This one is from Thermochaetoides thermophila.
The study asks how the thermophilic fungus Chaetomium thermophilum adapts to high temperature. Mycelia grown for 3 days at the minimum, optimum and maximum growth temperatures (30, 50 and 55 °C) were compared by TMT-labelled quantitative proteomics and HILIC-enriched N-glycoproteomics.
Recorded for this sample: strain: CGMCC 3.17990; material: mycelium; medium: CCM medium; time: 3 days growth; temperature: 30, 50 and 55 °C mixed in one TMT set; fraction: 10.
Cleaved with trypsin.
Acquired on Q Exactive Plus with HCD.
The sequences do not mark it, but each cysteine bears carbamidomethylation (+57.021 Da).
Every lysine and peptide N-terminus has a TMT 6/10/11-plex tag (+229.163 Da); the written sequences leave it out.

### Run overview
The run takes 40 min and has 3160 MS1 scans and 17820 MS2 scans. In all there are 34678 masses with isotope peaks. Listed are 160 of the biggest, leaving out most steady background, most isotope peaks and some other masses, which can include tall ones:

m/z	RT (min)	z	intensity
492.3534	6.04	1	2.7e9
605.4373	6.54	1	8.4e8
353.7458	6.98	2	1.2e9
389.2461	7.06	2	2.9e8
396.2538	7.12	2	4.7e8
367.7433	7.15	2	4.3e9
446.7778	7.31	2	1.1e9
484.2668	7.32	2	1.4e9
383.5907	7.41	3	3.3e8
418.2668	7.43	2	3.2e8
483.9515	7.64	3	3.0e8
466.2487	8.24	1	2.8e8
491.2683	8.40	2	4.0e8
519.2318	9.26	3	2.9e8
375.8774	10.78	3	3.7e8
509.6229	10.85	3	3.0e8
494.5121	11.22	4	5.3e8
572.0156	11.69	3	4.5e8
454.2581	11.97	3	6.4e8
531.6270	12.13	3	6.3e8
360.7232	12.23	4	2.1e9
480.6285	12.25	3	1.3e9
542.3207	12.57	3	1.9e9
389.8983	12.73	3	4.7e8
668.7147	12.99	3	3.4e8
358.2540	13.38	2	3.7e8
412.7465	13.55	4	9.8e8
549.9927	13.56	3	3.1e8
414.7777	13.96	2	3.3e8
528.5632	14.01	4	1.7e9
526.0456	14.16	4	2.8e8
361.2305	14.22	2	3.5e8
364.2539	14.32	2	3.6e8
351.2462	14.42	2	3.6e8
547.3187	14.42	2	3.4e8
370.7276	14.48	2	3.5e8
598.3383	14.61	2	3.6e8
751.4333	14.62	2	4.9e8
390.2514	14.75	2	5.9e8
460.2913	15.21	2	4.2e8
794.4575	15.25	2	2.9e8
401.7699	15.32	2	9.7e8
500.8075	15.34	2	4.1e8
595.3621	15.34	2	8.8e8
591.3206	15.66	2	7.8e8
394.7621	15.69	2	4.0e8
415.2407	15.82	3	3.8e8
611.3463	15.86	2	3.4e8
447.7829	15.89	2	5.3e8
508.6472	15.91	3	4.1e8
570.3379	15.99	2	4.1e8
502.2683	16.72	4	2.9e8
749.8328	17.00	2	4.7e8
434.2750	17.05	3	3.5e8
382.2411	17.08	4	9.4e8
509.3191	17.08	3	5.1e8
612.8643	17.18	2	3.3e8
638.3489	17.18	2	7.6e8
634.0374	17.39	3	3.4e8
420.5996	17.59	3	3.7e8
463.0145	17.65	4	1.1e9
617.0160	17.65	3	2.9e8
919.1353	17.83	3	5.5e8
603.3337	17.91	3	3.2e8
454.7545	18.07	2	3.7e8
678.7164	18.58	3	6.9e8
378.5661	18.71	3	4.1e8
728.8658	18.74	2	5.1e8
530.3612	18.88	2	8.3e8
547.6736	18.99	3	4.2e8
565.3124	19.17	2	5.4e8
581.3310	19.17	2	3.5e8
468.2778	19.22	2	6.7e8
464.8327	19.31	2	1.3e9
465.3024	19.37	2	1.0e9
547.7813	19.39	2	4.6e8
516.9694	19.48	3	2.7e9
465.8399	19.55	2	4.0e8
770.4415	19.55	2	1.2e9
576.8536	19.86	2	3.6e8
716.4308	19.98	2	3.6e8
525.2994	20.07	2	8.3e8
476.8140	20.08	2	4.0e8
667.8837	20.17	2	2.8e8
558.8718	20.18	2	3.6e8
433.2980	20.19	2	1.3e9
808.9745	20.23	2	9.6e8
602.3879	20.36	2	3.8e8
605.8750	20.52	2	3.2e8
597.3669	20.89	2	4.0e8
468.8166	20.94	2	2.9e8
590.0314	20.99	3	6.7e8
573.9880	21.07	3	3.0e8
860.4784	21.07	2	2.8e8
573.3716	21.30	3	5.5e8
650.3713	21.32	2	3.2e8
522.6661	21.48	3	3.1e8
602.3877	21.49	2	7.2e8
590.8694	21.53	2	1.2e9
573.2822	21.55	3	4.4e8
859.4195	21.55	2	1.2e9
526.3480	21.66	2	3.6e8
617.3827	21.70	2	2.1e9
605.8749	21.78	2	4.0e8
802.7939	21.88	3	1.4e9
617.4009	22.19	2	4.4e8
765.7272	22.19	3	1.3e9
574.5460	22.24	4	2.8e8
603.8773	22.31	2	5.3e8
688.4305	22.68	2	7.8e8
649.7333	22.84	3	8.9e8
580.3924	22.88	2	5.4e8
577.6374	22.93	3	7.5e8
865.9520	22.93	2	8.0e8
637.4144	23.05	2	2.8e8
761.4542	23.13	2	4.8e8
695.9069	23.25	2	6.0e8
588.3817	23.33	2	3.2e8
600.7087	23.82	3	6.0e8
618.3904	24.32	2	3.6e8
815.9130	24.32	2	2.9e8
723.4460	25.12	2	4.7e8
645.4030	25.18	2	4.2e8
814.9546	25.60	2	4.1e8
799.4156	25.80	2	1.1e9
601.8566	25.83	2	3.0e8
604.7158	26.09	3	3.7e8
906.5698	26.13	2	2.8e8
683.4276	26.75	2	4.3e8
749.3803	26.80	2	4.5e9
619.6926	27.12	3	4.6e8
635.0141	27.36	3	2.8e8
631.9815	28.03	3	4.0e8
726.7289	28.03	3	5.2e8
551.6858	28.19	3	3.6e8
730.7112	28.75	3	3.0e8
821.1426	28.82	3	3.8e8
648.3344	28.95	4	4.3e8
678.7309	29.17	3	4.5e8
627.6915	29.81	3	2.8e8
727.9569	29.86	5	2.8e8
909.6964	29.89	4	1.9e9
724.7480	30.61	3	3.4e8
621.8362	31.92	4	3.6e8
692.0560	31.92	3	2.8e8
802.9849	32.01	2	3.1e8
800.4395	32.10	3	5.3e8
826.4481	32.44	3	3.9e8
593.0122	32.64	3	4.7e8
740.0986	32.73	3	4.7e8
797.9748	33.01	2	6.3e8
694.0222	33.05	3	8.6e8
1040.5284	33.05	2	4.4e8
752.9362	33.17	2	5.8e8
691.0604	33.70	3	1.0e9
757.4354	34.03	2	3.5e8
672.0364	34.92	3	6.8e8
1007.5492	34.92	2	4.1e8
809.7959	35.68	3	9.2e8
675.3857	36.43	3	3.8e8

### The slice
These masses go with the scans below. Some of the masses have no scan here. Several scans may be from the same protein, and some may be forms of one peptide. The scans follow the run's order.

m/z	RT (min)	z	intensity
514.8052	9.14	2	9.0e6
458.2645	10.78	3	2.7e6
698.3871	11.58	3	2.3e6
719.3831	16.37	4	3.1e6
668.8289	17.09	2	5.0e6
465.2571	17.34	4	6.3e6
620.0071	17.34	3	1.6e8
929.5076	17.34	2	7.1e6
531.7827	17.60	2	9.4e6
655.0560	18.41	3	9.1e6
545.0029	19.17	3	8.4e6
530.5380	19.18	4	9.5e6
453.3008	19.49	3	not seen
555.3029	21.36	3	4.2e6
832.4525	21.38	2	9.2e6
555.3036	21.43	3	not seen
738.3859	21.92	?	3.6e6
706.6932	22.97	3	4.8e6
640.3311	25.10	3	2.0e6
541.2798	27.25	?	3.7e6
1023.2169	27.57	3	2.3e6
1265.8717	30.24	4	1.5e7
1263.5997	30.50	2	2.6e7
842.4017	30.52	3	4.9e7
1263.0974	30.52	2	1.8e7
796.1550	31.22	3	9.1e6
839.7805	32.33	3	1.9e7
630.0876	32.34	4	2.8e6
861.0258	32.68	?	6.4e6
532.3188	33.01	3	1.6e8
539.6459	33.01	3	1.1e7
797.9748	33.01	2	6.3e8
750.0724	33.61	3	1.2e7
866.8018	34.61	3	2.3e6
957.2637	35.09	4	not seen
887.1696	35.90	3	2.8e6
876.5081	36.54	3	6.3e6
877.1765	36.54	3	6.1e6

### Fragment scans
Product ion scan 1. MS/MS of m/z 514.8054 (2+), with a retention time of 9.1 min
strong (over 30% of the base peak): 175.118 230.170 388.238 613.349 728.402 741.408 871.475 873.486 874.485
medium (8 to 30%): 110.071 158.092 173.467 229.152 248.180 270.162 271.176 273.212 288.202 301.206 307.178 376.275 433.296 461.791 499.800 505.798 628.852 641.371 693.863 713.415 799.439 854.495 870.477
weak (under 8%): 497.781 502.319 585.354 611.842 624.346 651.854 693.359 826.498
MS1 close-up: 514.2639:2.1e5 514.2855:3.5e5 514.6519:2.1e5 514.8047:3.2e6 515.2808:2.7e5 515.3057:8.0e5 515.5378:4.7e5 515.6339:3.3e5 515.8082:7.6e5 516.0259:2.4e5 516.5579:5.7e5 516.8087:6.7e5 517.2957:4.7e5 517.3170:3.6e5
Sequences that fit:
- ASPQQIR | fairly confident
- ASPQQLR | doubtful
Leucine and isoleucine cannot be told apart here.
Peak assignments, taking the likeliest candidate: y1 at 175.118, b5 at 741.408, tag ion at 230.170, b4 at 613.349, b2 at 388.238, y6 at 728.402, y5 at 641.371, y2 at 288.202, b6 at 854.495, b1 at 301.206, y1-17 at 158.092, y2-17 at 271.176, a5 at 713.415, parent-18^2 at 505.798, a1 at 273.212, a6 at 826.498, a4 at 585.354, y5-17 at 624.346

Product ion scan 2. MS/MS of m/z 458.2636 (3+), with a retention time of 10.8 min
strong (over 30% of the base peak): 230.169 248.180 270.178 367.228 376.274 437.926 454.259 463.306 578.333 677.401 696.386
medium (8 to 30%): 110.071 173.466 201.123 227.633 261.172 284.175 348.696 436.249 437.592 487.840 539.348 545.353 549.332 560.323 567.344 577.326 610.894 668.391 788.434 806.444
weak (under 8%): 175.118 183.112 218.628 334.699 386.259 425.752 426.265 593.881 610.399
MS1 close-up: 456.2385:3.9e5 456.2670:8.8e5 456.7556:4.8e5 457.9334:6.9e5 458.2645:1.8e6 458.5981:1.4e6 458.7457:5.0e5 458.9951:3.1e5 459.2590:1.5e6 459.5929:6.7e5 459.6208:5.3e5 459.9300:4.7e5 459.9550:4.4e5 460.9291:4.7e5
Sequences that fit:
- HSIEVDSK | confident
Peak assignments: y3 at 578.333, y2 at 463.306, b2 at 454.259, tag ion at 230.169, b4 at 696.386, y1 at 376.274, b1 at 367.228, y4 at 677.401, b4^2 at 348.696, b3 at 567.344, b2-18 at 436.249, y5 at 806.444, imm H at 110.071, b2^2 at 227.633, y5-18 at 788.434, b3-18 at 549.332, y3-18 at 560.323, a4 at 668.391, int SI at 201.123, b3^2 at 284.175, a3 at 539.348, int SI-18 at 183.112, a2 at 426.265, b2-18^2 at 218.628

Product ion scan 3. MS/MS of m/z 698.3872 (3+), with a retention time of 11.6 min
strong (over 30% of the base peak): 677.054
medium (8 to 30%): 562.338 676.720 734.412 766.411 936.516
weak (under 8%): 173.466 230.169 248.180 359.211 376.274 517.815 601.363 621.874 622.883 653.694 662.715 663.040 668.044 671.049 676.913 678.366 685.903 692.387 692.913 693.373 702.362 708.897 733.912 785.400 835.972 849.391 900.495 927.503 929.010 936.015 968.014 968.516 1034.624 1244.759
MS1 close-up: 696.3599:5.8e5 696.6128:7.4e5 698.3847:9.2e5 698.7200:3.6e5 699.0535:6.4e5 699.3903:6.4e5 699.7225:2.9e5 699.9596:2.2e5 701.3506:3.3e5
Sequences that fit: no confident match

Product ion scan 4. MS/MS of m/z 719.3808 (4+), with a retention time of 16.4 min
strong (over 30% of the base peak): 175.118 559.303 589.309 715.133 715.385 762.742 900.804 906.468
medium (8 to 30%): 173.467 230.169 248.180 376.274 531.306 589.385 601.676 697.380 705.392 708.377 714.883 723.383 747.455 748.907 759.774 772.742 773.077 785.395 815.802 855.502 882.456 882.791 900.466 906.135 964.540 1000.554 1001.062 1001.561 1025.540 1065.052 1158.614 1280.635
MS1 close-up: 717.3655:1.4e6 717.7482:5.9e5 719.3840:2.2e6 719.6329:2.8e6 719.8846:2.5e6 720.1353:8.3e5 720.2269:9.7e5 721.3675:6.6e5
Sequences that fit:
- GGSGAPETGEKPASEKDLWDR | fairly confident
Peak assignments: b20^3 at 900.804, y1 at 175.118, b17^3 at 762.742, b11^2 at 715.385, y4 at 589.309, parent-17^4 at 715.133, b5 at 559.303, tag ion at 230.169, y14^3 at 697.380, y16^3 13C at 773.077, parent-18^4 at 714.883, y10^2 at 723.383, b7 at 785.395, y16^3 at 772.742, a5 at 531.306, y11^3 at 601.676, y16^2 at 1158.614

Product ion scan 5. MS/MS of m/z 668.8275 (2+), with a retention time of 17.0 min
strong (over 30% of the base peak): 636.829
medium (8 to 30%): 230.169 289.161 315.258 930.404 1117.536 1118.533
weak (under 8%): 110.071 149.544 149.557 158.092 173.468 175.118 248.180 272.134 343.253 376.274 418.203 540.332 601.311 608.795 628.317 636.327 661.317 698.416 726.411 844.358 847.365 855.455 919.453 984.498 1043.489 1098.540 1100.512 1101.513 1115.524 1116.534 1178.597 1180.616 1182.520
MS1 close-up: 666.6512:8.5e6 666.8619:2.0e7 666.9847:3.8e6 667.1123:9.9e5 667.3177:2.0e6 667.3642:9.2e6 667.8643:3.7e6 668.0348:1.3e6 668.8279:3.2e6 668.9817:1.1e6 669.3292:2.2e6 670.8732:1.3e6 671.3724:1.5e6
Sequences that fit:
- IM(+15.99)NWEENR | confident
Peak assignments: parent-64^2 at 636.829, tag ion at 230.169, a1 at 315.258, y2 at 289.161, y7-64 at 930.404, y1 at 175.118, b6-64 at 984.498, b5-64 at 855.455, b1 at 343.253, y3 at 418.203, b4-64 at 726.411, b3-64 at 540.332, y2-17 at 272.134, y6 at 847.365, b5 at 919.453, b7-64 at 1098.540, y1-17 at 158.092

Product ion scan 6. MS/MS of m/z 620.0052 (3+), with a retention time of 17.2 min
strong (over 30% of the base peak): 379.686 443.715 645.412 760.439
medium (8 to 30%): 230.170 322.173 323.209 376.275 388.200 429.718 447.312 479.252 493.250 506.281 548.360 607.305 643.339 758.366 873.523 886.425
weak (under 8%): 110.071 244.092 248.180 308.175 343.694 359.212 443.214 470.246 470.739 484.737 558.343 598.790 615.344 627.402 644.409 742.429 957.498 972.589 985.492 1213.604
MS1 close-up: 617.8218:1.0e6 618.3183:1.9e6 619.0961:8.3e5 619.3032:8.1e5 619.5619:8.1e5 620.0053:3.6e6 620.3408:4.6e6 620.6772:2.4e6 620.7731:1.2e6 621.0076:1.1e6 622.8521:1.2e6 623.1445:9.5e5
Sequences that fit:
- EFHDQVIDPTAK | confident
Peak assignments: b5^2 at 443.715, y4 at 645.412, b4^2 at 379.686, y5 at 760.439, b6^2 at 493.250, b4 at 758.366, y2 at 447.312, y3 at 548.360, y1 at 376.275, y6 at 873.523, b8^2 at 607.305, y4^2 at 323.209, b5 at 886.425, b3 at 643.339, b3^2 at 322.173, tag ion at 230.170, b2 at 506.281, b8 at 1213.604, b6 at 985.492, imm H at 110.071, y4-18 at 627.402, b1 at 359.212, int DQ at 244.092, a3 at 615.344, y7 at 972.589, b6-17^2 at 484.737, y5-18 at 742.429, a6 at 957.498, b8-17^2 at 598.790

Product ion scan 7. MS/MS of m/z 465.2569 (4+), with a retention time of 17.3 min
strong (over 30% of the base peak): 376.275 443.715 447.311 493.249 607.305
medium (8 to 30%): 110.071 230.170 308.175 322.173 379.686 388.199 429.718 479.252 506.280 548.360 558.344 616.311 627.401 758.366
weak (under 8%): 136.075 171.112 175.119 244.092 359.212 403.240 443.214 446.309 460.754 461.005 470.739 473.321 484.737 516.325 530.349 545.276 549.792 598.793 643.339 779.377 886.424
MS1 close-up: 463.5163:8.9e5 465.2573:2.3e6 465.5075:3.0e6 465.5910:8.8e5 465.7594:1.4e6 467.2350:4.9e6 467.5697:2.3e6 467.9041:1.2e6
The same neutral mass as scan 6, in a different charge state and at about the same time. Recurring here: scan 6's b4^2, b5, b5^2, b6^2, b8^2, y1, y2 and y3.
Sequences that fit:
- EFHDQVIDPTAK | confident
Peak assignments: b5^2 at 443.715, y2 at 447.311, y1 at 376.275, b6^2 at 493.249, b8^2 at 607.305, b4^2 at 379.686, b4 at 758.366, b2 at 506.280, y3 at 548.360, tag ion at 230.170, imm H at 110.071, y4-18 at 627.401, b3^2 at 322.173, b3 at 643.339, b1 at 359.212, int DQ at 244.092, b7^2 at 549.792, b8-17^2 at 598.793, b5 at 886.424, y3-18 at 530.349, parent-18^4 at 460.754, b6-17^2 at 484.737, parent-17^4 at 461.005

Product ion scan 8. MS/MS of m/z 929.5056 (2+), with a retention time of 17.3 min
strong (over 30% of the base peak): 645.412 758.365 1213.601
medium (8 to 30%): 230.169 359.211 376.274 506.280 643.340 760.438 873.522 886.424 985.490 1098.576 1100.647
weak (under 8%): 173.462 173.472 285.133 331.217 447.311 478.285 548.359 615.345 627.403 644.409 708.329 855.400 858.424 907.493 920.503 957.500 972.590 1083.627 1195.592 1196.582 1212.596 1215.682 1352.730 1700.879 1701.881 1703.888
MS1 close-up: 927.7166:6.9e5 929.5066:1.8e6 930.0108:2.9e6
Same neutral mass as scan 7, in a different charge state and at about the same time. Shared peaks include that scan's b1, b2, b3, b4, b5, y1, y2 and y3.
Sequences that fit:
- EFHDQVIDPTAK | confident
Peak assignments: y4 at 645.412, b8 at 1213.601, b4 at 758.365, b5 at 886.424, b6 at 985.490, tag ion at 230.169, y5 at 760.438, y1 at 376.274, y6 at 873.522, b1 at 359.211, b7 at 1098.576, b3 at 643.340, b2 at 506.280, y8 at 1100.647, y9 at 1215.682, y2 at 447.311, parent-18^2 at 920.503, y7 at 972.590, a6 at 957.500, y10 at 1352.730, a2 at 478.285, y8-17 at 1083.627, a3 at 615.345, y4-18 at 627.403, a5 at 858.424, a1 at 331.217, b8-17 at 1196.582, y3 at 548.359, b8-18 at 1195.592, int FH at 285.133

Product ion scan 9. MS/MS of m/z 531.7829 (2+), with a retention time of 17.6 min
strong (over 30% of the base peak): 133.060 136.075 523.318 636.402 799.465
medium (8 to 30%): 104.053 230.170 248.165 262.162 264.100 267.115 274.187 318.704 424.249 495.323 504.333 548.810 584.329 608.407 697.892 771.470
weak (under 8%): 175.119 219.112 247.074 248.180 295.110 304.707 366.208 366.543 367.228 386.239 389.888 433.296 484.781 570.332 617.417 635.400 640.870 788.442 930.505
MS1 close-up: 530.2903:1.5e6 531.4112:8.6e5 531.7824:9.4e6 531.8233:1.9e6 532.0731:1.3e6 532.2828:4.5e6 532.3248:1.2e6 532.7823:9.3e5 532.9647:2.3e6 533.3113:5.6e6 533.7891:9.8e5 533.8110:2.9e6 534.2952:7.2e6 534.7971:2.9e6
Sequences that fit:
- HGVLYMN | confident
Peak assignments: b4 at 636.402, b3 at 523.318, b5 at 799.465, imm Y at 136.075, y1 at 133.060, b4^2 at 318.704, y2 at 264.100, imm M at 104.053, b2 at 424.249, a5 at 771.470, tag ion at 230.170, a3 at 495.323, int YM-28 at 267.115, a4 at 608.407, b1 at 367.228, y2-17 at 247.074, b6 at 930.505, int YM at 295.110

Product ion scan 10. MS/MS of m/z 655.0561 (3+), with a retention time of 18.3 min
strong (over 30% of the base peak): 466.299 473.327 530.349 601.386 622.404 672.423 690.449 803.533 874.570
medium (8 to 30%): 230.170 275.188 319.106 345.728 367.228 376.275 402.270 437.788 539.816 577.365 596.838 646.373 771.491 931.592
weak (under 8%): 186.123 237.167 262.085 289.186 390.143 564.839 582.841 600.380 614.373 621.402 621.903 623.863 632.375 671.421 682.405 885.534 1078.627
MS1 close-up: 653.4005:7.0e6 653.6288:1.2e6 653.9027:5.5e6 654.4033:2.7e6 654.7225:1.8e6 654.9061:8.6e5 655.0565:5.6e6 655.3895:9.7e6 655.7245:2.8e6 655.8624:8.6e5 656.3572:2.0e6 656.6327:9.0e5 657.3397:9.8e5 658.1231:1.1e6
Sequences that fit:
- HPILLAGM(+15.99)NVAAGPK | confident
Peak assignments: y5 at 672.423, y3 at 530.349, y4 at 601.386, b5 at 803.533, y2 at 473.327, b7^2 at 466.299, b4 at 690.449, b6 at 874.570, b9^2 at 596.838, b1 at 367.228, b4^2 at 345.728, b3 at 577.365, b8^2 at 539.816, b10^2 at 646.373, b5^2 at 402.270, b7 at 931.592, tag ion at 230.170, y1 at 376.275, b6^2 at 437.788, y6 at 771.491, int GM(+15.99)N at 319.106, b8 at 1078.627, b3^2 at 289.186, int AGM(+15.99)N at 390.143, y7 at 885.534, int M(+15.99)N at 262.085, y2^2 at 237.167

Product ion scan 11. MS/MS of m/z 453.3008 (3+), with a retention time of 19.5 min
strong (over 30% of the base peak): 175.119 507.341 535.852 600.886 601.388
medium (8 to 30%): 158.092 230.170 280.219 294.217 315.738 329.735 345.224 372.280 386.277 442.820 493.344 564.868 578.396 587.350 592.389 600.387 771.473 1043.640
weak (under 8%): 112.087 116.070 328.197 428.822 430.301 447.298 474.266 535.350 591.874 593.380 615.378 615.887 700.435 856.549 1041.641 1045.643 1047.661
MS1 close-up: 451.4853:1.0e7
Sequences that fit:
- KAILEGLR | confident
Peak assignments: b6^2 at 535.852, y1 at 175.119, b5^2 at 507.341, b3^2 at 386.277, y3 at 345.224, b4^2 at 442.820, tag ion at 230.170, b2^2 at 329.735, y5 at 587.350, y1-17 at 158.092, y7 at 771.473, b7^2 at 592.389, b1^2 at 294.217, y4 at 474.266, y6 at 700.435, imm R-17 at 112.087, y3-17 at 328.197, parent-18^3 at 447.298

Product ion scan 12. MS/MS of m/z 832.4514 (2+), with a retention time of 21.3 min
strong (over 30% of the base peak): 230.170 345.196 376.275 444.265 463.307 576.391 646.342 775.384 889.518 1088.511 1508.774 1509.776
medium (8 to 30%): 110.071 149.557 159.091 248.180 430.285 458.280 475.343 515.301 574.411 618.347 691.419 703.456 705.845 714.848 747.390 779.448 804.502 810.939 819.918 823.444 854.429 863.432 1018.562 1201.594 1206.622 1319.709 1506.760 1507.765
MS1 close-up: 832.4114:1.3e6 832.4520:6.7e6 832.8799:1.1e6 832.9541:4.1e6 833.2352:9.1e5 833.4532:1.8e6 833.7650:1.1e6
Sequences that fit:
- DLGMEPTDISK | confident
Peak assignments: y6 at 889.518, b5 at 775.384, tag ion at 230.170, y3 at 576.391, b8 at 1088.511, b1 at 345.196, y1 at 376.275, b4 at 646.342, y2 at 463.307, b3 at 515.301, y9 at 1206.622, parent-18^2 at 823.444, b2 at 458.280, a5 at 747.390, y7 at 1018.562, y10 at 1319.709, a4 at 618.347, b6-18 at 854.429, b9 at 1201.594, a2 at 430.285, y4 at 691.419

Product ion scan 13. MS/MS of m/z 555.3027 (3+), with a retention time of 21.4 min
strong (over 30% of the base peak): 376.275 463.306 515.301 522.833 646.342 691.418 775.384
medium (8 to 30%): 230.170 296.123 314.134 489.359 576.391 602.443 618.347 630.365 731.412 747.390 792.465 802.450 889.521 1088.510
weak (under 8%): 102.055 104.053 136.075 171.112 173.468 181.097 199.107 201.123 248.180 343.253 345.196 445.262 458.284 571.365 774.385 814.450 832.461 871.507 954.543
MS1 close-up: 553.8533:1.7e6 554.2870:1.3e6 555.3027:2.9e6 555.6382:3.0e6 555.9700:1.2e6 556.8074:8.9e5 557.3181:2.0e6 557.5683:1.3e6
The same neutral mass as scan 12, in a different charge state and at about the same time. The peaks in common include that scan's b4, b5, b8, y1, y2, y3, y4 and y6.
Sequences that fit:
- DLGMEPTDISK | confident
Peak assignments: b5 at 775.384, y2 at 463.306, b4 at 646.342, y1 at 376.275, b3 at 515.301, y4 at 691.418, y3 at 576.391, a5 at 747.390, b8 at 1088.510, int PTD at 314.134, tag ion at 230.170, y5 at 792.465, a4 at 618.347, int PTD-18 at 296.123, y6 at 889.521, int LG at 171.112, y6^2 at 445.262, b1 at 345.196, b2 at 458.284, int IS at 201.123, int PT at 199.107, imm E at 102.055, int PT-18 at 181.097, y6-18 at 871.507, imm M at 104.053

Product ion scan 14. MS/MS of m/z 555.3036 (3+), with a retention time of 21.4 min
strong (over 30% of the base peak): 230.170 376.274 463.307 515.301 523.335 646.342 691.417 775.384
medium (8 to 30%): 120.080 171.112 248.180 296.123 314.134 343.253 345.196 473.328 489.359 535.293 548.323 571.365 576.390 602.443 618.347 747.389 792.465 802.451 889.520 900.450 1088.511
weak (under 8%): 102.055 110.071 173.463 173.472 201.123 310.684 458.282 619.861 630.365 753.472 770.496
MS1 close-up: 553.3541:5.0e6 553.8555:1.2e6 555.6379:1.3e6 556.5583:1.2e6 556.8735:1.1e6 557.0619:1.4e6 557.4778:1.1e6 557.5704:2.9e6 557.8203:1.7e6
Same neutral mass as scan 12, in a different charge state and at about the same time. Recurring here: scan 12's b4, b5, b8, y1, y2, y3, y4 and y6.
Sequences that fit:
- DLGMEPTDISK | confident
Peak assignments: y2 at 463.307, b5 at 775.384, y1 at 376.274, b4 at 646.342, tag ion at 230.170, b3 at 515.301, y4 at 691.417, y3 at 576.390, a5 at 747.389, int PTD at 314.134, b8 at 1088.511, int PTD-18 at 296.123, y5 at 792.465, a4 at 618.347, y6 at 889.520, b1 at 345.196, int LG at 171.112, b2 at 458.282, imm E at 102.055, int IS at 201.123

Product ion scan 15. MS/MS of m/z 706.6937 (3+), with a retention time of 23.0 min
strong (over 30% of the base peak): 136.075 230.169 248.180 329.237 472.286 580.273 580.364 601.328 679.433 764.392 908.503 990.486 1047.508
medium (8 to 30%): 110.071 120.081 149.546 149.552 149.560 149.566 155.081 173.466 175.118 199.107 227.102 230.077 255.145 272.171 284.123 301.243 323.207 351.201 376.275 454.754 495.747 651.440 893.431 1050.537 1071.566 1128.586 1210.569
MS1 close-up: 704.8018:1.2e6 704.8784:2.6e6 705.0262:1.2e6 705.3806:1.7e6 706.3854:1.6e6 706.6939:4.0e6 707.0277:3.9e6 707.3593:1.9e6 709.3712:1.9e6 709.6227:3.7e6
Sequences that fit:
- VPPGVNDYGPEYESLPR | confident
Peak assignments: y9 at 1047.508, b4 at 580.364, b1 at 329.237, imm Y at 136.075, y8 at 990.486, y6 at 764.392, b7 at 908.503, b5 at 679.433, int PPGVND at 580.273, y4 at 472.286, tag ion at 230.169, y5 at 601.328, y2 at 272.171, int ND at 230.077, y7 at 893.431, int PE at 227.102, a1 at 301.243, y10 at 1210.569, a5 at 651.440, y8^2 at 495.747, y1 at 175.118, y2-17 at 255.145, int PE-28 at 199.107, b9 at 1128.586, int PPGV at 351.201, b8 at 1071.566, int GPE at 284.123, int PG at 155.081

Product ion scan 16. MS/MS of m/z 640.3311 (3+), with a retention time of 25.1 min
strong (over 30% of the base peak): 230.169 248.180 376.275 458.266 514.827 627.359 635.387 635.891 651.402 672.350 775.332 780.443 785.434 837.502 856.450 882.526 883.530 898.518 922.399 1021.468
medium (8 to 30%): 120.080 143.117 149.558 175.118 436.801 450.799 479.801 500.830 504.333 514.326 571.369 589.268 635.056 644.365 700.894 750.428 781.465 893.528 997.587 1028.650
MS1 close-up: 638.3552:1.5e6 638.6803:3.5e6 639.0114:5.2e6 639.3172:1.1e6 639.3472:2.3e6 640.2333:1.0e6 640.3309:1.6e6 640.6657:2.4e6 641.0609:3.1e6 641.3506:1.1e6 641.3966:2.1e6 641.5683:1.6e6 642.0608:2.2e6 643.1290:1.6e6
Sequences that fit:
- EGAGQLLVFGEGNNER | fairly confident
Peak assignments: b5 at 672.350, b6 at 785.434, y8 at 922.399, y7 at 775.332, b7 at 898.518, y9 at 1021.468, tag ion at 230.169, imm F at 120.080, y5 at 589.268, y1 at 175.118, b8 at 997.587

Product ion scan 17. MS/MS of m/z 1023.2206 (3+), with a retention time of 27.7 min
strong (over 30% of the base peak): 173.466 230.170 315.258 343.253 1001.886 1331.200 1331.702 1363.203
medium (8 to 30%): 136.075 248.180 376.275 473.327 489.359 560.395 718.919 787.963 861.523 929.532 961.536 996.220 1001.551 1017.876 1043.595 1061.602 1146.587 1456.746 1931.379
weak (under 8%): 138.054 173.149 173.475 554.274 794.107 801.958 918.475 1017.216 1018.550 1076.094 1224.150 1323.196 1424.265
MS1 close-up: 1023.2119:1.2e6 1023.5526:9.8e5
Sequences that fit:
- IPYEADLDKVM(+15.99)AGEAEETAAIK | fairly confident
Peak assignments: parent-64^3 at 1001.886, tag ion at 230.170, b1 at 343.253, y21-64^2 13C at 1331.702, y21^2 at 1363.203, y21-64^2 at 1331.200, a1 at 315.258, y1 at 376.275, b8 at 1146.587, y2 at 489.359, y8-18 at 1043.595, y8 at 1061.602, y3 at 560.395, imm Y at 136.075, y14-64^2 at 929.532, y14^2 at 961.536, y6 at 861.523, b10^2 at 801.958, parent-18^3 at 1017.216, b6 at 918.475, y19-18^2 at 1224.150

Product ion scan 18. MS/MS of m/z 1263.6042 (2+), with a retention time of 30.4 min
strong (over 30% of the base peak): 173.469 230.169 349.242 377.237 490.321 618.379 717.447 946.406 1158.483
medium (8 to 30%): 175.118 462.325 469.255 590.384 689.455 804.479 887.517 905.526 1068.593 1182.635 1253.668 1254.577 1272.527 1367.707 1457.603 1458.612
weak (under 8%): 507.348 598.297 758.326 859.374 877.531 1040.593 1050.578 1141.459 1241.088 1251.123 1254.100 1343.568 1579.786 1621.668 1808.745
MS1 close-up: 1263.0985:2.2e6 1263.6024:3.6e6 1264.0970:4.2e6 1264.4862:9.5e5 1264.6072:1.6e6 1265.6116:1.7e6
Sequences that fit:
- FIQVSTYNANPDSTCEFFR via the M+1 peak | confident
Peak assignments: b3 at 618.379, b1 at 377.237, y7 at 946.406, tag ion at 230.169, b2 at 490.321, b4 at 717.447, y9 at 1158.483, a1 at 349.242, b5 at 804.479, parent-17^2 at 1254.577, y1 at 175.118, b6 at 905.526, b10 at 1367.707, y3 at 469.255, b8 at 1182.635, b9 at 1253.668, a4 at 689.455, a3 at 590.384, b6-18 at 887.517, a2 at 462.325, b7 at 1068.593, y12 13C at 1458.612, y12 at 1457.603, y10 at 1272.527, y11 at 1343.568, b7-18 at 1050.578, parent-18^2 at 1254.100, y15 at 1808.745, y5 at 758.326, a6 at 877.531, a7 at 1040.593, y6 at 859.374, y4 at 598.297, b12 at 1579.786, y9-17 at 1141.459

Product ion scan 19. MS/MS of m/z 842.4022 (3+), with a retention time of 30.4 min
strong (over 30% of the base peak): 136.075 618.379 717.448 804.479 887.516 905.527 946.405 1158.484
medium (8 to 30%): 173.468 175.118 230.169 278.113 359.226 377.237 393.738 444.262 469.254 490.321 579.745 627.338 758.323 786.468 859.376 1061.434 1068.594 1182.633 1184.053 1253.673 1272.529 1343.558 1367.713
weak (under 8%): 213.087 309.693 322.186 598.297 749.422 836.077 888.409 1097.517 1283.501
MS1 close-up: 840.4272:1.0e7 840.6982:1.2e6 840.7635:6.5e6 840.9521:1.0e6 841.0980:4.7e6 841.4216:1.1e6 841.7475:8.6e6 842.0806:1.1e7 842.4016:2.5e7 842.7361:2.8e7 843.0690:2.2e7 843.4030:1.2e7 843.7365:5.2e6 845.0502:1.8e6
Sequences that fit:
- FIQVSTYNANPDSTCEFFR | confident
Peak assignments: y9 at 1158.484, b3 at 618.379, y7 at 946.405, b4 at 717.448, imm Y at 136.075, b6-18 at 887.516, b6 at 905.527, b5 at 804.479, b2 at 490.321, y8 at 1061.434, y10 at 1272.529, b5-18 at 786.468, y1 at 175.118, y5 at 758.323, y9^2 at 579.745, b1 at 377.237, y3 at 469.254, int YN at 278.113, b8 at 1182.633, y6 at 859.376, b7 at 1068.594, y11 at 1343.558, tag ion at 230.169, b9 at 1253.673, b10 at 1367.713, y4 at 598.297, y2 at 322.186, int PD at 213.087

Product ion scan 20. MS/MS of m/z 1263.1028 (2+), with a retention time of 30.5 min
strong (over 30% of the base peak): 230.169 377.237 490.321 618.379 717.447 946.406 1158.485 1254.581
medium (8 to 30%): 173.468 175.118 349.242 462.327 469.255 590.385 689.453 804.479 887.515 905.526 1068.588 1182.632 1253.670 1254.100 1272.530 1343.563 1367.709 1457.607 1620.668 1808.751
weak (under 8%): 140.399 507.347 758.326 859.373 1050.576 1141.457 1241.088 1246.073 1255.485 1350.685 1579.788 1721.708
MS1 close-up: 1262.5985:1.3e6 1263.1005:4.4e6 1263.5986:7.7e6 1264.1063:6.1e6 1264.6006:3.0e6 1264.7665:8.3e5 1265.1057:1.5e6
Same neutral mass as scan 19, in a different charge state and at about the same time. Shared peaks include that scan's y1, y3, y5, y6, y7, y9, y10 and y11.
Sequences that fit:
- FIQVSTYNANPDSTCEFFR | confident
Peak assignments: b3 at 618.379, y7 at 946.406, b1 at 377.237, tag ion at 230.169, b2 at 490.321, b4 at 717.447, y9 at 1158.485, parent-17^2 at 1254.581, b5 at 804.479, a1 at 349.242, y1 at 175.118, b8 at 1182.632, b6 at 905.526, b10 at 1367.709, parent-18^2 at 1254.100, a2 at 462.327, b9 at 1253.670, y10 at 1272.530, a3 at 590.385, b7 at 1068.588, a4 at 689.453, b6-18 at 887.515, y3 at 469.255, y12 at 1457.607, y15 at 1808.751, y11 at 1343.563, y13 at 1620.668, y9-17 at 1141.457, b12 at 1579.788, y5 at 758.326, y6 at 859.373, b7-18 at 1050.576, b10-17 at 1350.685, y14 at 1721.708

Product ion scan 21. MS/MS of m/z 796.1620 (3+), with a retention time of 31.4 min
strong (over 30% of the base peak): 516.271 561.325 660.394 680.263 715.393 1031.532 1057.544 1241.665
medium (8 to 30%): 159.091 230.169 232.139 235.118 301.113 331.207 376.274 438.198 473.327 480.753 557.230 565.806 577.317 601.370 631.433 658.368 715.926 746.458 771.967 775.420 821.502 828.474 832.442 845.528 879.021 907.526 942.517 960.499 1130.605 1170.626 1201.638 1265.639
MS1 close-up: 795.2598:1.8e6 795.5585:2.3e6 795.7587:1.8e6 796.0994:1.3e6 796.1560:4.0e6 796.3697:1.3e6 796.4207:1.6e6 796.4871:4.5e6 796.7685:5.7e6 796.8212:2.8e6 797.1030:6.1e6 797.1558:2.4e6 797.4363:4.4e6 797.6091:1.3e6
Sequences that fit: unknown

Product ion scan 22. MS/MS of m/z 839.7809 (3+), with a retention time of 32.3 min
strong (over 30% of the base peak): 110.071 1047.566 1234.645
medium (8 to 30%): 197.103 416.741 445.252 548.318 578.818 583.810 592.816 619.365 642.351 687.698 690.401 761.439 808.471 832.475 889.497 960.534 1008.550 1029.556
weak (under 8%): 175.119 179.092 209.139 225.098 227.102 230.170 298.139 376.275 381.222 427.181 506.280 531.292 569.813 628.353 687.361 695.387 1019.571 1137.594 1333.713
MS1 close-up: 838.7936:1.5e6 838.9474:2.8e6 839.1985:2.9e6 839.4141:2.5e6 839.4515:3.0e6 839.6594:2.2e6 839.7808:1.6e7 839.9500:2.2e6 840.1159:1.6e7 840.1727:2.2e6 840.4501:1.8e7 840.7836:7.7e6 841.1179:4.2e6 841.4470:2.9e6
Sequences that fit:
- EFLAAAGASHVPEAELFPYLR | confident
Peak assignments: y10 at 1234.645, imm H at 110.071, b9 at 1047.566, b8 at 960.534, b10^2 at 592.816, b10-18^2 at 583.810, b9-18 at 1029.556, b5 at 761.439, b4 at 690.401, b7 at 889.497, b6 at 832.475, y8 at 1008.550, int SH-28 at 197.103, y6 at 808.471, b3 at 619.365, y4 at 548.318, b11^2 at 642.351, y1 at 175.119, tag ion at 230.170, y5 at 695.387, y4-17 at 531.292, y11 at 1333.713, b2 at 506.280, a9 at 1019.571, int PE at 227.102, y9 at 1137.594, int SH at 225.098, int PEAE at 427.181, int PEA at 298.139

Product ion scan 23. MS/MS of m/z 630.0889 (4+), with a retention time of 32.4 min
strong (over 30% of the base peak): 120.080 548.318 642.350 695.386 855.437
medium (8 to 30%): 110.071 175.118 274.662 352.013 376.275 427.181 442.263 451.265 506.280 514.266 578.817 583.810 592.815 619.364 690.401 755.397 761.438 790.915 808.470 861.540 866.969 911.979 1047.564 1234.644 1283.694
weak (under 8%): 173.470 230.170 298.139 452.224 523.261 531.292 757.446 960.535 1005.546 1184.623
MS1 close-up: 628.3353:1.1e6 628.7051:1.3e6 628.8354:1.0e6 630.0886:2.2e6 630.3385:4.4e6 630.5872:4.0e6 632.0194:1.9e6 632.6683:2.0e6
The same neutral mass as scan 22, in a different charge state and at about the same time. Shared peaks include scan 22's b9, b10^2, b11^2, y1, y4, y5, y6 and y10.
Sequences that fit:
- EFLAAAGASHVPEAELFPYLR | confident
Peak assignments: y4 at 548.318, imm F at 120.080, b15^2 at 855.437, b11^2 at 642.350, y5 at 695.386, b4 at 690.401, b10^2 at 592.815, y10 at 1234.644, b3 at 619.364, b5 at 761.438, y4^2 at 274.662, b13^2 at 755.397, b14^2 at 790.915, b9 at 1047.564, imm H at 110.071, y6 at 808.470, int PEAE at 427.181, b2 at 506.280, b11 at 1283.694, b10-18^2 at 583.810, y3 at 451.265, y1 at 175.118, b16^2 at 911.979, b10 at 1184.623, y4-17 at 531.292, tag ion at 230.170, b8 at 960.535, int PEA at 298.139

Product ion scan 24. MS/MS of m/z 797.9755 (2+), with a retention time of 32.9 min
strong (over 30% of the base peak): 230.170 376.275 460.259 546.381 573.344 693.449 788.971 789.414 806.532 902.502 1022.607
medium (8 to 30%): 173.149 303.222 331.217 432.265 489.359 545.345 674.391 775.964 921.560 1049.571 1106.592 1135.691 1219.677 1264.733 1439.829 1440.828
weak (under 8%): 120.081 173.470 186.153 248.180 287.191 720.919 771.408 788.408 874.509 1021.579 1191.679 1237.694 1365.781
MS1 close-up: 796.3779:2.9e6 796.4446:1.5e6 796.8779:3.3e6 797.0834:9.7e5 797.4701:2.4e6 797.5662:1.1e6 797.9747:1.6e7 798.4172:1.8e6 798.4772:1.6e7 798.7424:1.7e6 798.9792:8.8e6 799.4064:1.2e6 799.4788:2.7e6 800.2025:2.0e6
Sequences that fit:
- TEITDLFGIK | confident
Peak assignments: b5 at 789.414, y1 at 376.275, tag ion at 230.170, y5 at 806.532, b2 at 460.259, y3 at 546.381, y4 at 693.449, b6 at 902.502, y7 at 1022.607, b3 at 573.344, parent-18^2 at 788.971, b8 at 1106.592, b7 at 1049.571, b1 at 331.217, y6 at 921.560, b9 at 1219.677, b4 at 674.391, y2 at 489.359, y8 at 1135.691, a2 at 432.265, a3 at 545.345, a1 at 303.222, y9 at 1264.733, a7 at 1021.579, imm F at 120.081, a9 at 1191.679, a6 at 874.509, b5-18 at 771.408

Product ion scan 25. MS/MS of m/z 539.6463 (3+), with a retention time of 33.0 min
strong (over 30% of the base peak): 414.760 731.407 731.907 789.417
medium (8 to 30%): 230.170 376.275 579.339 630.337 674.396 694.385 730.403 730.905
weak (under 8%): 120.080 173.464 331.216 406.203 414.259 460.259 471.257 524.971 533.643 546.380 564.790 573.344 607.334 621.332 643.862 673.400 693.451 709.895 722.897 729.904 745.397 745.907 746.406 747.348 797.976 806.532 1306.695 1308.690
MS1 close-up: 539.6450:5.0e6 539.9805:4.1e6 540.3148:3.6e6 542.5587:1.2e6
Sequences that fit:
- TEITDLFGIK plus a sodium ion in place of a proton (+21.982 Da), site not determined | tentative
Peak assignments: tag ion at 230.170, y1 at 376.275, y8^2 at 579.339, b4 at 674.396, b2 at 460.259, y5 at 806.532, y3 at 546.380, parent-18^3 at 533.643, imm F at 120.080, y9^2 at 643.862, b3 at 573.344, y4 at 693.451, b1 at 331.216

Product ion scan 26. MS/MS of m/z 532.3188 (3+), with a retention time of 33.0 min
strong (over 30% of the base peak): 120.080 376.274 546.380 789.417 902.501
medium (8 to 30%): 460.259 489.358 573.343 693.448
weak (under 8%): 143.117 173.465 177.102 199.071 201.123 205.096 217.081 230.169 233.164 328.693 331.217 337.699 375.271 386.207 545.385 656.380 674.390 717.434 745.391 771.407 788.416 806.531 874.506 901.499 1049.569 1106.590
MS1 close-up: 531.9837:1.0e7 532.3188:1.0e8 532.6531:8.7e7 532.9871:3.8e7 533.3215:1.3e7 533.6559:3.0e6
The same neutral mass as scan 24, in a different charge state and at about the same time. The peaks in common include scan 24's b6, b7, b8, y1, y2, y3, y4 and y5.
Sequences that fit:
- TEITDLFGIK | confident
Peak assignments: b5 at 789.417, y3 at 546.380, y1 at 376.274, imm F at 120.080, b6 at 902.501, y4 at 693.448, y2 at 489.358, b2 at 460.259, b3 at 573.343, b8 at 1106.590, b4 at 674.390, tag ion at 230.169, b4-18 at 656.380, a6 at 874.506, b5-18 at 771.407, int TD at 217.081, b7 at 1049.569, int FG at 205.096, b1 at 331.217, y5 at 806.531, int FG-28 at 177.102, int TD-18 at 199.071

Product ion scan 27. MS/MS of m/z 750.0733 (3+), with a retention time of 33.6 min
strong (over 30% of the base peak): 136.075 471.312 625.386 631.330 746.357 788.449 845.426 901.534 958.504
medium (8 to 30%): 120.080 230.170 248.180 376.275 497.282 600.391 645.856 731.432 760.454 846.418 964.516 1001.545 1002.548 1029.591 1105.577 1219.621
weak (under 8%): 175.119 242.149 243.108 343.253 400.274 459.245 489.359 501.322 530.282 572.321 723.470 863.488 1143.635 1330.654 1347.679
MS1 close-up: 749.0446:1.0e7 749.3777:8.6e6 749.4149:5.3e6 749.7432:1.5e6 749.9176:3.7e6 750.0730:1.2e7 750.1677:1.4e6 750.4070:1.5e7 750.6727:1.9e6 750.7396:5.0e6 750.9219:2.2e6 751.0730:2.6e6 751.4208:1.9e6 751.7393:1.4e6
Sequences that fit:
- LGAPGYIQNFLVDTAHFR | confident
Peak assignments: b6 at 788.449, b5 at 625.386, b3 at 471.312, b7 at 901.534, y5 at 631.330, y7 at 845.426, imm Y at 136.075, y6 at 746.357, y8 at 958.504, a6 at 760.454, y10 at 1219.621, y9 at 1105.577, imm F at 120.080, tag ion at 230.170, b8 at 1029.591, b9 at 1143.635, int QN at 243.108, y11-17 at 1330.654, y1 at 175.119, y11 at 1347.679, int IQ at 242.149, y3 at 459.245, b1 at 343.253, y4 at 530.282, b2 at 400.274

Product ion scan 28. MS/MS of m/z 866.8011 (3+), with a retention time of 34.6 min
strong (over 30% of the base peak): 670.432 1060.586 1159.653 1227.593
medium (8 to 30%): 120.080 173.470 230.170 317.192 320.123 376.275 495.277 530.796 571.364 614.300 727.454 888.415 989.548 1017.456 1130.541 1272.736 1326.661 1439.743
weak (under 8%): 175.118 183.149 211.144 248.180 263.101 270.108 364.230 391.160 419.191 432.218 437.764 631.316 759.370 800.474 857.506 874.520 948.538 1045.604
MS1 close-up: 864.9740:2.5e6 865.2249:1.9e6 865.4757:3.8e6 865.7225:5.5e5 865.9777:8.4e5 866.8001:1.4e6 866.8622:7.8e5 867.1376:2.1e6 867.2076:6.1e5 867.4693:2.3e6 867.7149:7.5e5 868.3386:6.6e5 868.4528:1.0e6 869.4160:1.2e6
Sequences that fit:
- EVLVGFDAVIVPLEEQQADAAR | confident
Peak assignments: y11 at 1227.593, b8 at 1060.586, b4 at 670.432, b9 at 1159.653, b5 at 727.454, b7 at 989.548, b3 at 571.364, int GFD at 320.123, y11^2 at 614.300, y12 at 1326.661, imm F at 120.080, y9 at 1017.456, y8 at 888.415, b10 at 1272.736, y3 at 317.192, y10 at 1130.541, tag ion at 230.170, y13 at 1439.743, y7 at 759.370, int PL-28 at 183.149, int VGFD at 419.191, y1 at 175.118, int PL at 211.144, int FD at 263.101, b6 at 874.520, y6 at 631.316, y4 at 432.218, int GFDA at 391.160

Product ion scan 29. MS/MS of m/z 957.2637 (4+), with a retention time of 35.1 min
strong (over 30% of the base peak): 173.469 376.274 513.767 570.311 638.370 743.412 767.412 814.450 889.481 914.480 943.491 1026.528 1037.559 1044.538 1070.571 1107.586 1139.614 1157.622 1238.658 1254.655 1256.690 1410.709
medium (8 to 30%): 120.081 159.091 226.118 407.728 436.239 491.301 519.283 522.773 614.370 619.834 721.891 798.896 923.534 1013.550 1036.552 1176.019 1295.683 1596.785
Sequences that fit:
- SSLAETAFAFPQAAGGAELPSSLLLQPPTPDEIIR via the M+2 peak | tentative
Peak assignments: y9 at 1037.559, b10 at 1254.655, b9 at 1107.586, b7 at 889.481, y9^2 at 519.283, imm F at 120.081, b8 at 1036.552

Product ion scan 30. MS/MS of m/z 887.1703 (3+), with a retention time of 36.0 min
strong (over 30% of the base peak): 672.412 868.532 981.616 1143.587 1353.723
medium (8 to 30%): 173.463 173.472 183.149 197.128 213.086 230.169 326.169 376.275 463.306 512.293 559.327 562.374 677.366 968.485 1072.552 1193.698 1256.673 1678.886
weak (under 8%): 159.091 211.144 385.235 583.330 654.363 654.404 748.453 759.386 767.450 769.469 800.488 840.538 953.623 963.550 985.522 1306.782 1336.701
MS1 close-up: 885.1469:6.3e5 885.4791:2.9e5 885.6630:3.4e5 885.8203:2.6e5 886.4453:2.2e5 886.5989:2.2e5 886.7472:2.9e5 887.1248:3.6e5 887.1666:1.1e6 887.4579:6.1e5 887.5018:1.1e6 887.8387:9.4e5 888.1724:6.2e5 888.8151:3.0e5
Sequences that fit:
- DLTIPVIPDLPIASW(+31.99)LAASHLR | fairly confident
Peak assignments: b4 at 672.412, b6 at 868.532, y12 at 1353.723, b7 at 981.616, y10 at 1143.587, int PD at 213.086, y9 at 1072.552, b3 at 559.327, int IPD at 326.169, y15 at 1678.886, y12^2 at 677.366, y11 at 1256.673, int IP-28 at 183.149, tag ion at 230.169, y8-17 at 968.485, b9 at 1193.698, int PV at 197.128, y4 at 512.293, a6 at 840.538, y5 at 583.330, y7 at 767.450, b5 at 769.469, y8 at 985.522, int IP at 211.144, b4-18 at 654.404, y6 at 654.363, imm W at 159.091, a7 at 953.623, y12-17 at 1336.701, b10 at 1306.782

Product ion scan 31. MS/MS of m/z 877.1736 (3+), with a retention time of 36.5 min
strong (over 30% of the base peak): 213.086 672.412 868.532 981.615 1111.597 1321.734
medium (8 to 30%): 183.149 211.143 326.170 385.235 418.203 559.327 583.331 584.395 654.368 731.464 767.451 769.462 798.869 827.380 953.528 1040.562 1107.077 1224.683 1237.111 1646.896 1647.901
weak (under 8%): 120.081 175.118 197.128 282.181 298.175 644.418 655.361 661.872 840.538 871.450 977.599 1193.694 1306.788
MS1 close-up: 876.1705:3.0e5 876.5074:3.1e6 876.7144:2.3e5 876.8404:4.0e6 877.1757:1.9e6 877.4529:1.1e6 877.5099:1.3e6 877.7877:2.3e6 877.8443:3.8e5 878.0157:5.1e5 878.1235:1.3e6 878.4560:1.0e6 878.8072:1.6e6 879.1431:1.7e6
Sequences that fit:
- DLTIPVIPDLPIASWLAASHLR via the M+2 peak | confident
Peak assignments: b4 at 672.412, b6 at 868.532, b7 at 981.615, y12 at 1321.734, int PD at 213.086, y10 at 1111.597, y9 at 1040.562, b3 at 559.327, y7 at 767.451, int IPD at 326.170, y15 13C at 1647.901, y6 at 654.368, y8 at 953.528, int IP-28 at 183.149, b5 at 769.462, y15 at 1646.896, int IP at 211.143, y11 at 1224.683, y5 at 583.331, int PV at 197.128, y1 at 175.118, a4 at 644.418, int PIA at 282.181, b9 at 1193.694, a6 at 840.538, b10 at 1306.788

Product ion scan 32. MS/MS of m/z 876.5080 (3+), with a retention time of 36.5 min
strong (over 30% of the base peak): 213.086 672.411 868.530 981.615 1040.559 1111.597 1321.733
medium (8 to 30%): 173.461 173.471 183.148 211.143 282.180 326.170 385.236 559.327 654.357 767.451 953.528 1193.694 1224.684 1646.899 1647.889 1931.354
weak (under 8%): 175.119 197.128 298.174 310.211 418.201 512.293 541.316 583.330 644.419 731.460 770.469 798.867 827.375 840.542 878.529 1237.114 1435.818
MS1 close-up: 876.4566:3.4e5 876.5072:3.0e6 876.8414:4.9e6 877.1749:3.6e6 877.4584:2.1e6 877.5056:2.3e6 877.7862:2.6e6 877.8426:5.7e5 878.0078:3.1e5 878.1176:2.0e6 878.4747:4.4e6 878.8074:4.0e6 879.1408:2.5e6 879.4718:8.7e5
Compared with scan 30, this peptide measures about 31.99 Da lighter. Recurring here: scan 30's b3, b4, b6, b7, b9, y4, y5 and y7. Moved by the same mass: scan 30's y8 to 953.528, y9 to 1040.559, y10 to 1111.597, y11 to 1224.684, y12 to 1321.733.
Sequences that fit:
- DLTIPVIPDLPIASWLAASHLR | confident
Peak assignments: b4 at 672.411, b6 at 868.530, b7 at 981.615, y12 at 1321.733, y10 at 1111.597, int PD at 213.086, y9 at 1040.559, b3 at 559.327, int IPD at 326.170, y15 13C at 1647.889, y7 at 767.451, y15 at 1646.899, int IP-28 at 183.148, y8 at 953.528, b9 at 1193.694, int IP at 211.143, y11 at 1224.684, int PIA at 282.180, y5 at 583.330, y4 at 512.293, int PV at 197.128, y1 at 175.119, a6 at 840.542, a4 at 644.419, b3-18 at 541.316, int IPV at 310.211

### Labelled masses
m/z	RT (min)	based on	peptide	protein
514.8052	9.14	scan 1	ASPQQIR	2-nitropropane dioxygenase-like protein (G0S8M6)
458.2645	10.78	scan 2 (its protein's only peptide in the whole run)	HSIEVDSK	Uncharacterized protein (G0SI39) (rests on one peptide)
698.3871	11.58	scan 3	no label	-
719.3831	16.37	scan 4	GGSGAPETGEKPASEKDLWDR	SEY1
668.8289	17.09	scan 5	IM(+15.99)NWEENR	2-nitropropane dioxygenase-like protein (G0S8M6)
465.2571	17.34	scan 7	EFHDQVIDPTAK	NADH dehydrogenase (Ubiquinone)-like protein (G0SB35)
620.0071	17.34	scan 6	EFHDQVIDPTAK	NADH dehydrogenase (Ubiquinone)-like protein (G0SB35)
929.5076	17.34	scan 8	EFHDQVIDPTAK	NADH dehydrogenase (Ubiquinone)-like protein (G0SB35)
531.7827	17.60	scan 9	HGVLYMN	2-nitropropane dioxygenase-like protein (G0S8M6)
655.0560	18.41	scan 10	HPILLAGM(+15.99)NVAAGPK	2-nitropropane dioxygenase-like protein (G0S8M6)
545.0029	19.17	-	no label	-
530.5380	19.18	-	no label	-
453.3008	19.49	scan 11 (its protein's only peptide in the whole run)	KAILEGLR	Methyltransferase domain-containing protein (G0S947) (rests on one peptide)
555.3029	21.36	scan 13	DLGMEPTDISK	NADH dehydrogenase (Ubiquinone)-like protein (G0SB35)
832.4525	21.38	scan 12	DLGMEPTDISK	NADH dehydrogenase (Ubiquinone)-like protein (G0SB35)
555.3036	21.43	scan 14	DLGMEPTDISK	NADH dehydrogenase (Ubiquinone)-like protein (G0SB35)
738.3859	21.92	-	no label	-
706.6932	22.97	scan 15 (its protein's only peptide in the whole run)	VPPGVNDYGPEYESLPR	Metallo-beta-lactamase domain-containing protein (G0S6Q4) (rests on one peptide)
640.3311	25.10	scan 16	EGAGQLLVFGEGNNER	Carboxylic ester hydrolase (G0RZB1)
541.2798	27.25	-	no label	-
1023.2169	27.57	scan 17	IPYEADLDKVM(+15.99)AGEAEETAAIK	2-nitropropane dioxygenase-like protein (G0S8M6)
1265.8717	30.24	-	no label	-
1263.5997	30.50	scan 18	FIQVSTYNANPDSTCEFFR via the M+1 peak	NADH dehydrogenase (Ubiquinone)-like protein (G0SB35)
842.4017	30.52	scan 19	FIQVSTYNANPDSTCEFFR	NADH dehydrogenase (Ubiquinone)-like protein (G0SB35)
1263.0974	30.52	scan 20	FIQVSTYNANPDSTCEFFR	NADH dehydrogenase (Ubiquinone)-like protein (G0SB35)
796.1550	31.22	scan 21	no label	-
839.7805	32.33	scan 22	EFLAAAGASHVPEAELFPYLR	Carboxylic ester hydrolase (G0RZB1)
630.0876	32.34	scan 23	EFLAAAGASHVPEAELFPYLR	Carboxylic ester hydrolase (G0RZB1)
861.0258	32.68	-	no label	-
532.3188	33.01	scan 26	TEITDLFGIK	2-nitropropane dioxygenase-like protein (G0S8M6)
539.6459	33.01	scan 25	TEITDLFGIK plus a sodium ion in place of a proton (+21.982 Da), site not determined (only a guess)	2-nitropropane dioxygenase-like protein (G0S8M6), if the peptide is right
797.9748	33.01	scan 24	TEITDLFGIK	2-nitropropane dioxygenase-like protein (G0S8M6)
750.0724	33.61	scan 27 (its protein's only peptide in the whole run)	LGAPGYIQNFLVDTAHFR	allantoicase (G0RZF5) (rests on one peptide)
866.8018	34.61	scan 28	EVLVGFDAVIVPLEEQQADAAR	SEY1
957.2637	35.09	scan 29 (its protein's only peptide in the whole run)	SSLAETAFAFPQAAGGAELPSSLLLQPPTPDEIIR via the M+2 peak (uncertain)	Cleavage and polyadenylation specificity factor subunit 2 (G0S2F2), if the peptide is right (rests on one peptide)
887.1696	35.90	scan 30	DLTIPVIPDLPIASW(+31.99)LAASHLR	Carboxylic ester hydrolase (G0RZB1)
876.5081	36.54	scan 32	DLTIPVIPDLPIASWLAASHLR	Carboxylic ester hydrolase (G0RZB1)
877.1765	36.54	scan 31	DLTIPVIPDLPIASWLAASHLR via the M+2 peak	Carboxylic ester hydrolase (G0RZB1)

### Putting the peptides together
- Scans 1, 5, 9, 10, 17, 24 and 26: 6 peptides of 2-nitropropane dioxygenase-like protein (CTHT_0038630, G0S8M6, Chaetomium thermophilum). These scans cover residues 2-33, 133-139, 271-278 and 291-312 of its 382 residues. Scan 25 may belong here too.
- Scans 4 and 28: 2 peptides of GB1/RHD3-type G domain-containing protein (SEY1, G0RYQ1, Chaetomium thermophilum). These scans cover residues 329-350 and 527-547 of its 859 residues.
- Scans 6, 7, 8, 12, 13, 14, 18, 19 and 20: 3 peptides of NADH dehydrogenase (Ubiquinone)-like protein (CTHT_0048740, G0SB35, Chaetomium thermophilum). These scans cover residues 152-170, 305-316 and 320-330 of its 368 residues.
- Scans 16, 22, 23, 30, 31 and 32: 3 peptides of Carboxylic ester hydrolase (CTHT_0002330, G0RZB1, Chaetomium thermophilum). These scans cover residues 261-281, 328-349 and 530-545 of its 653 residues.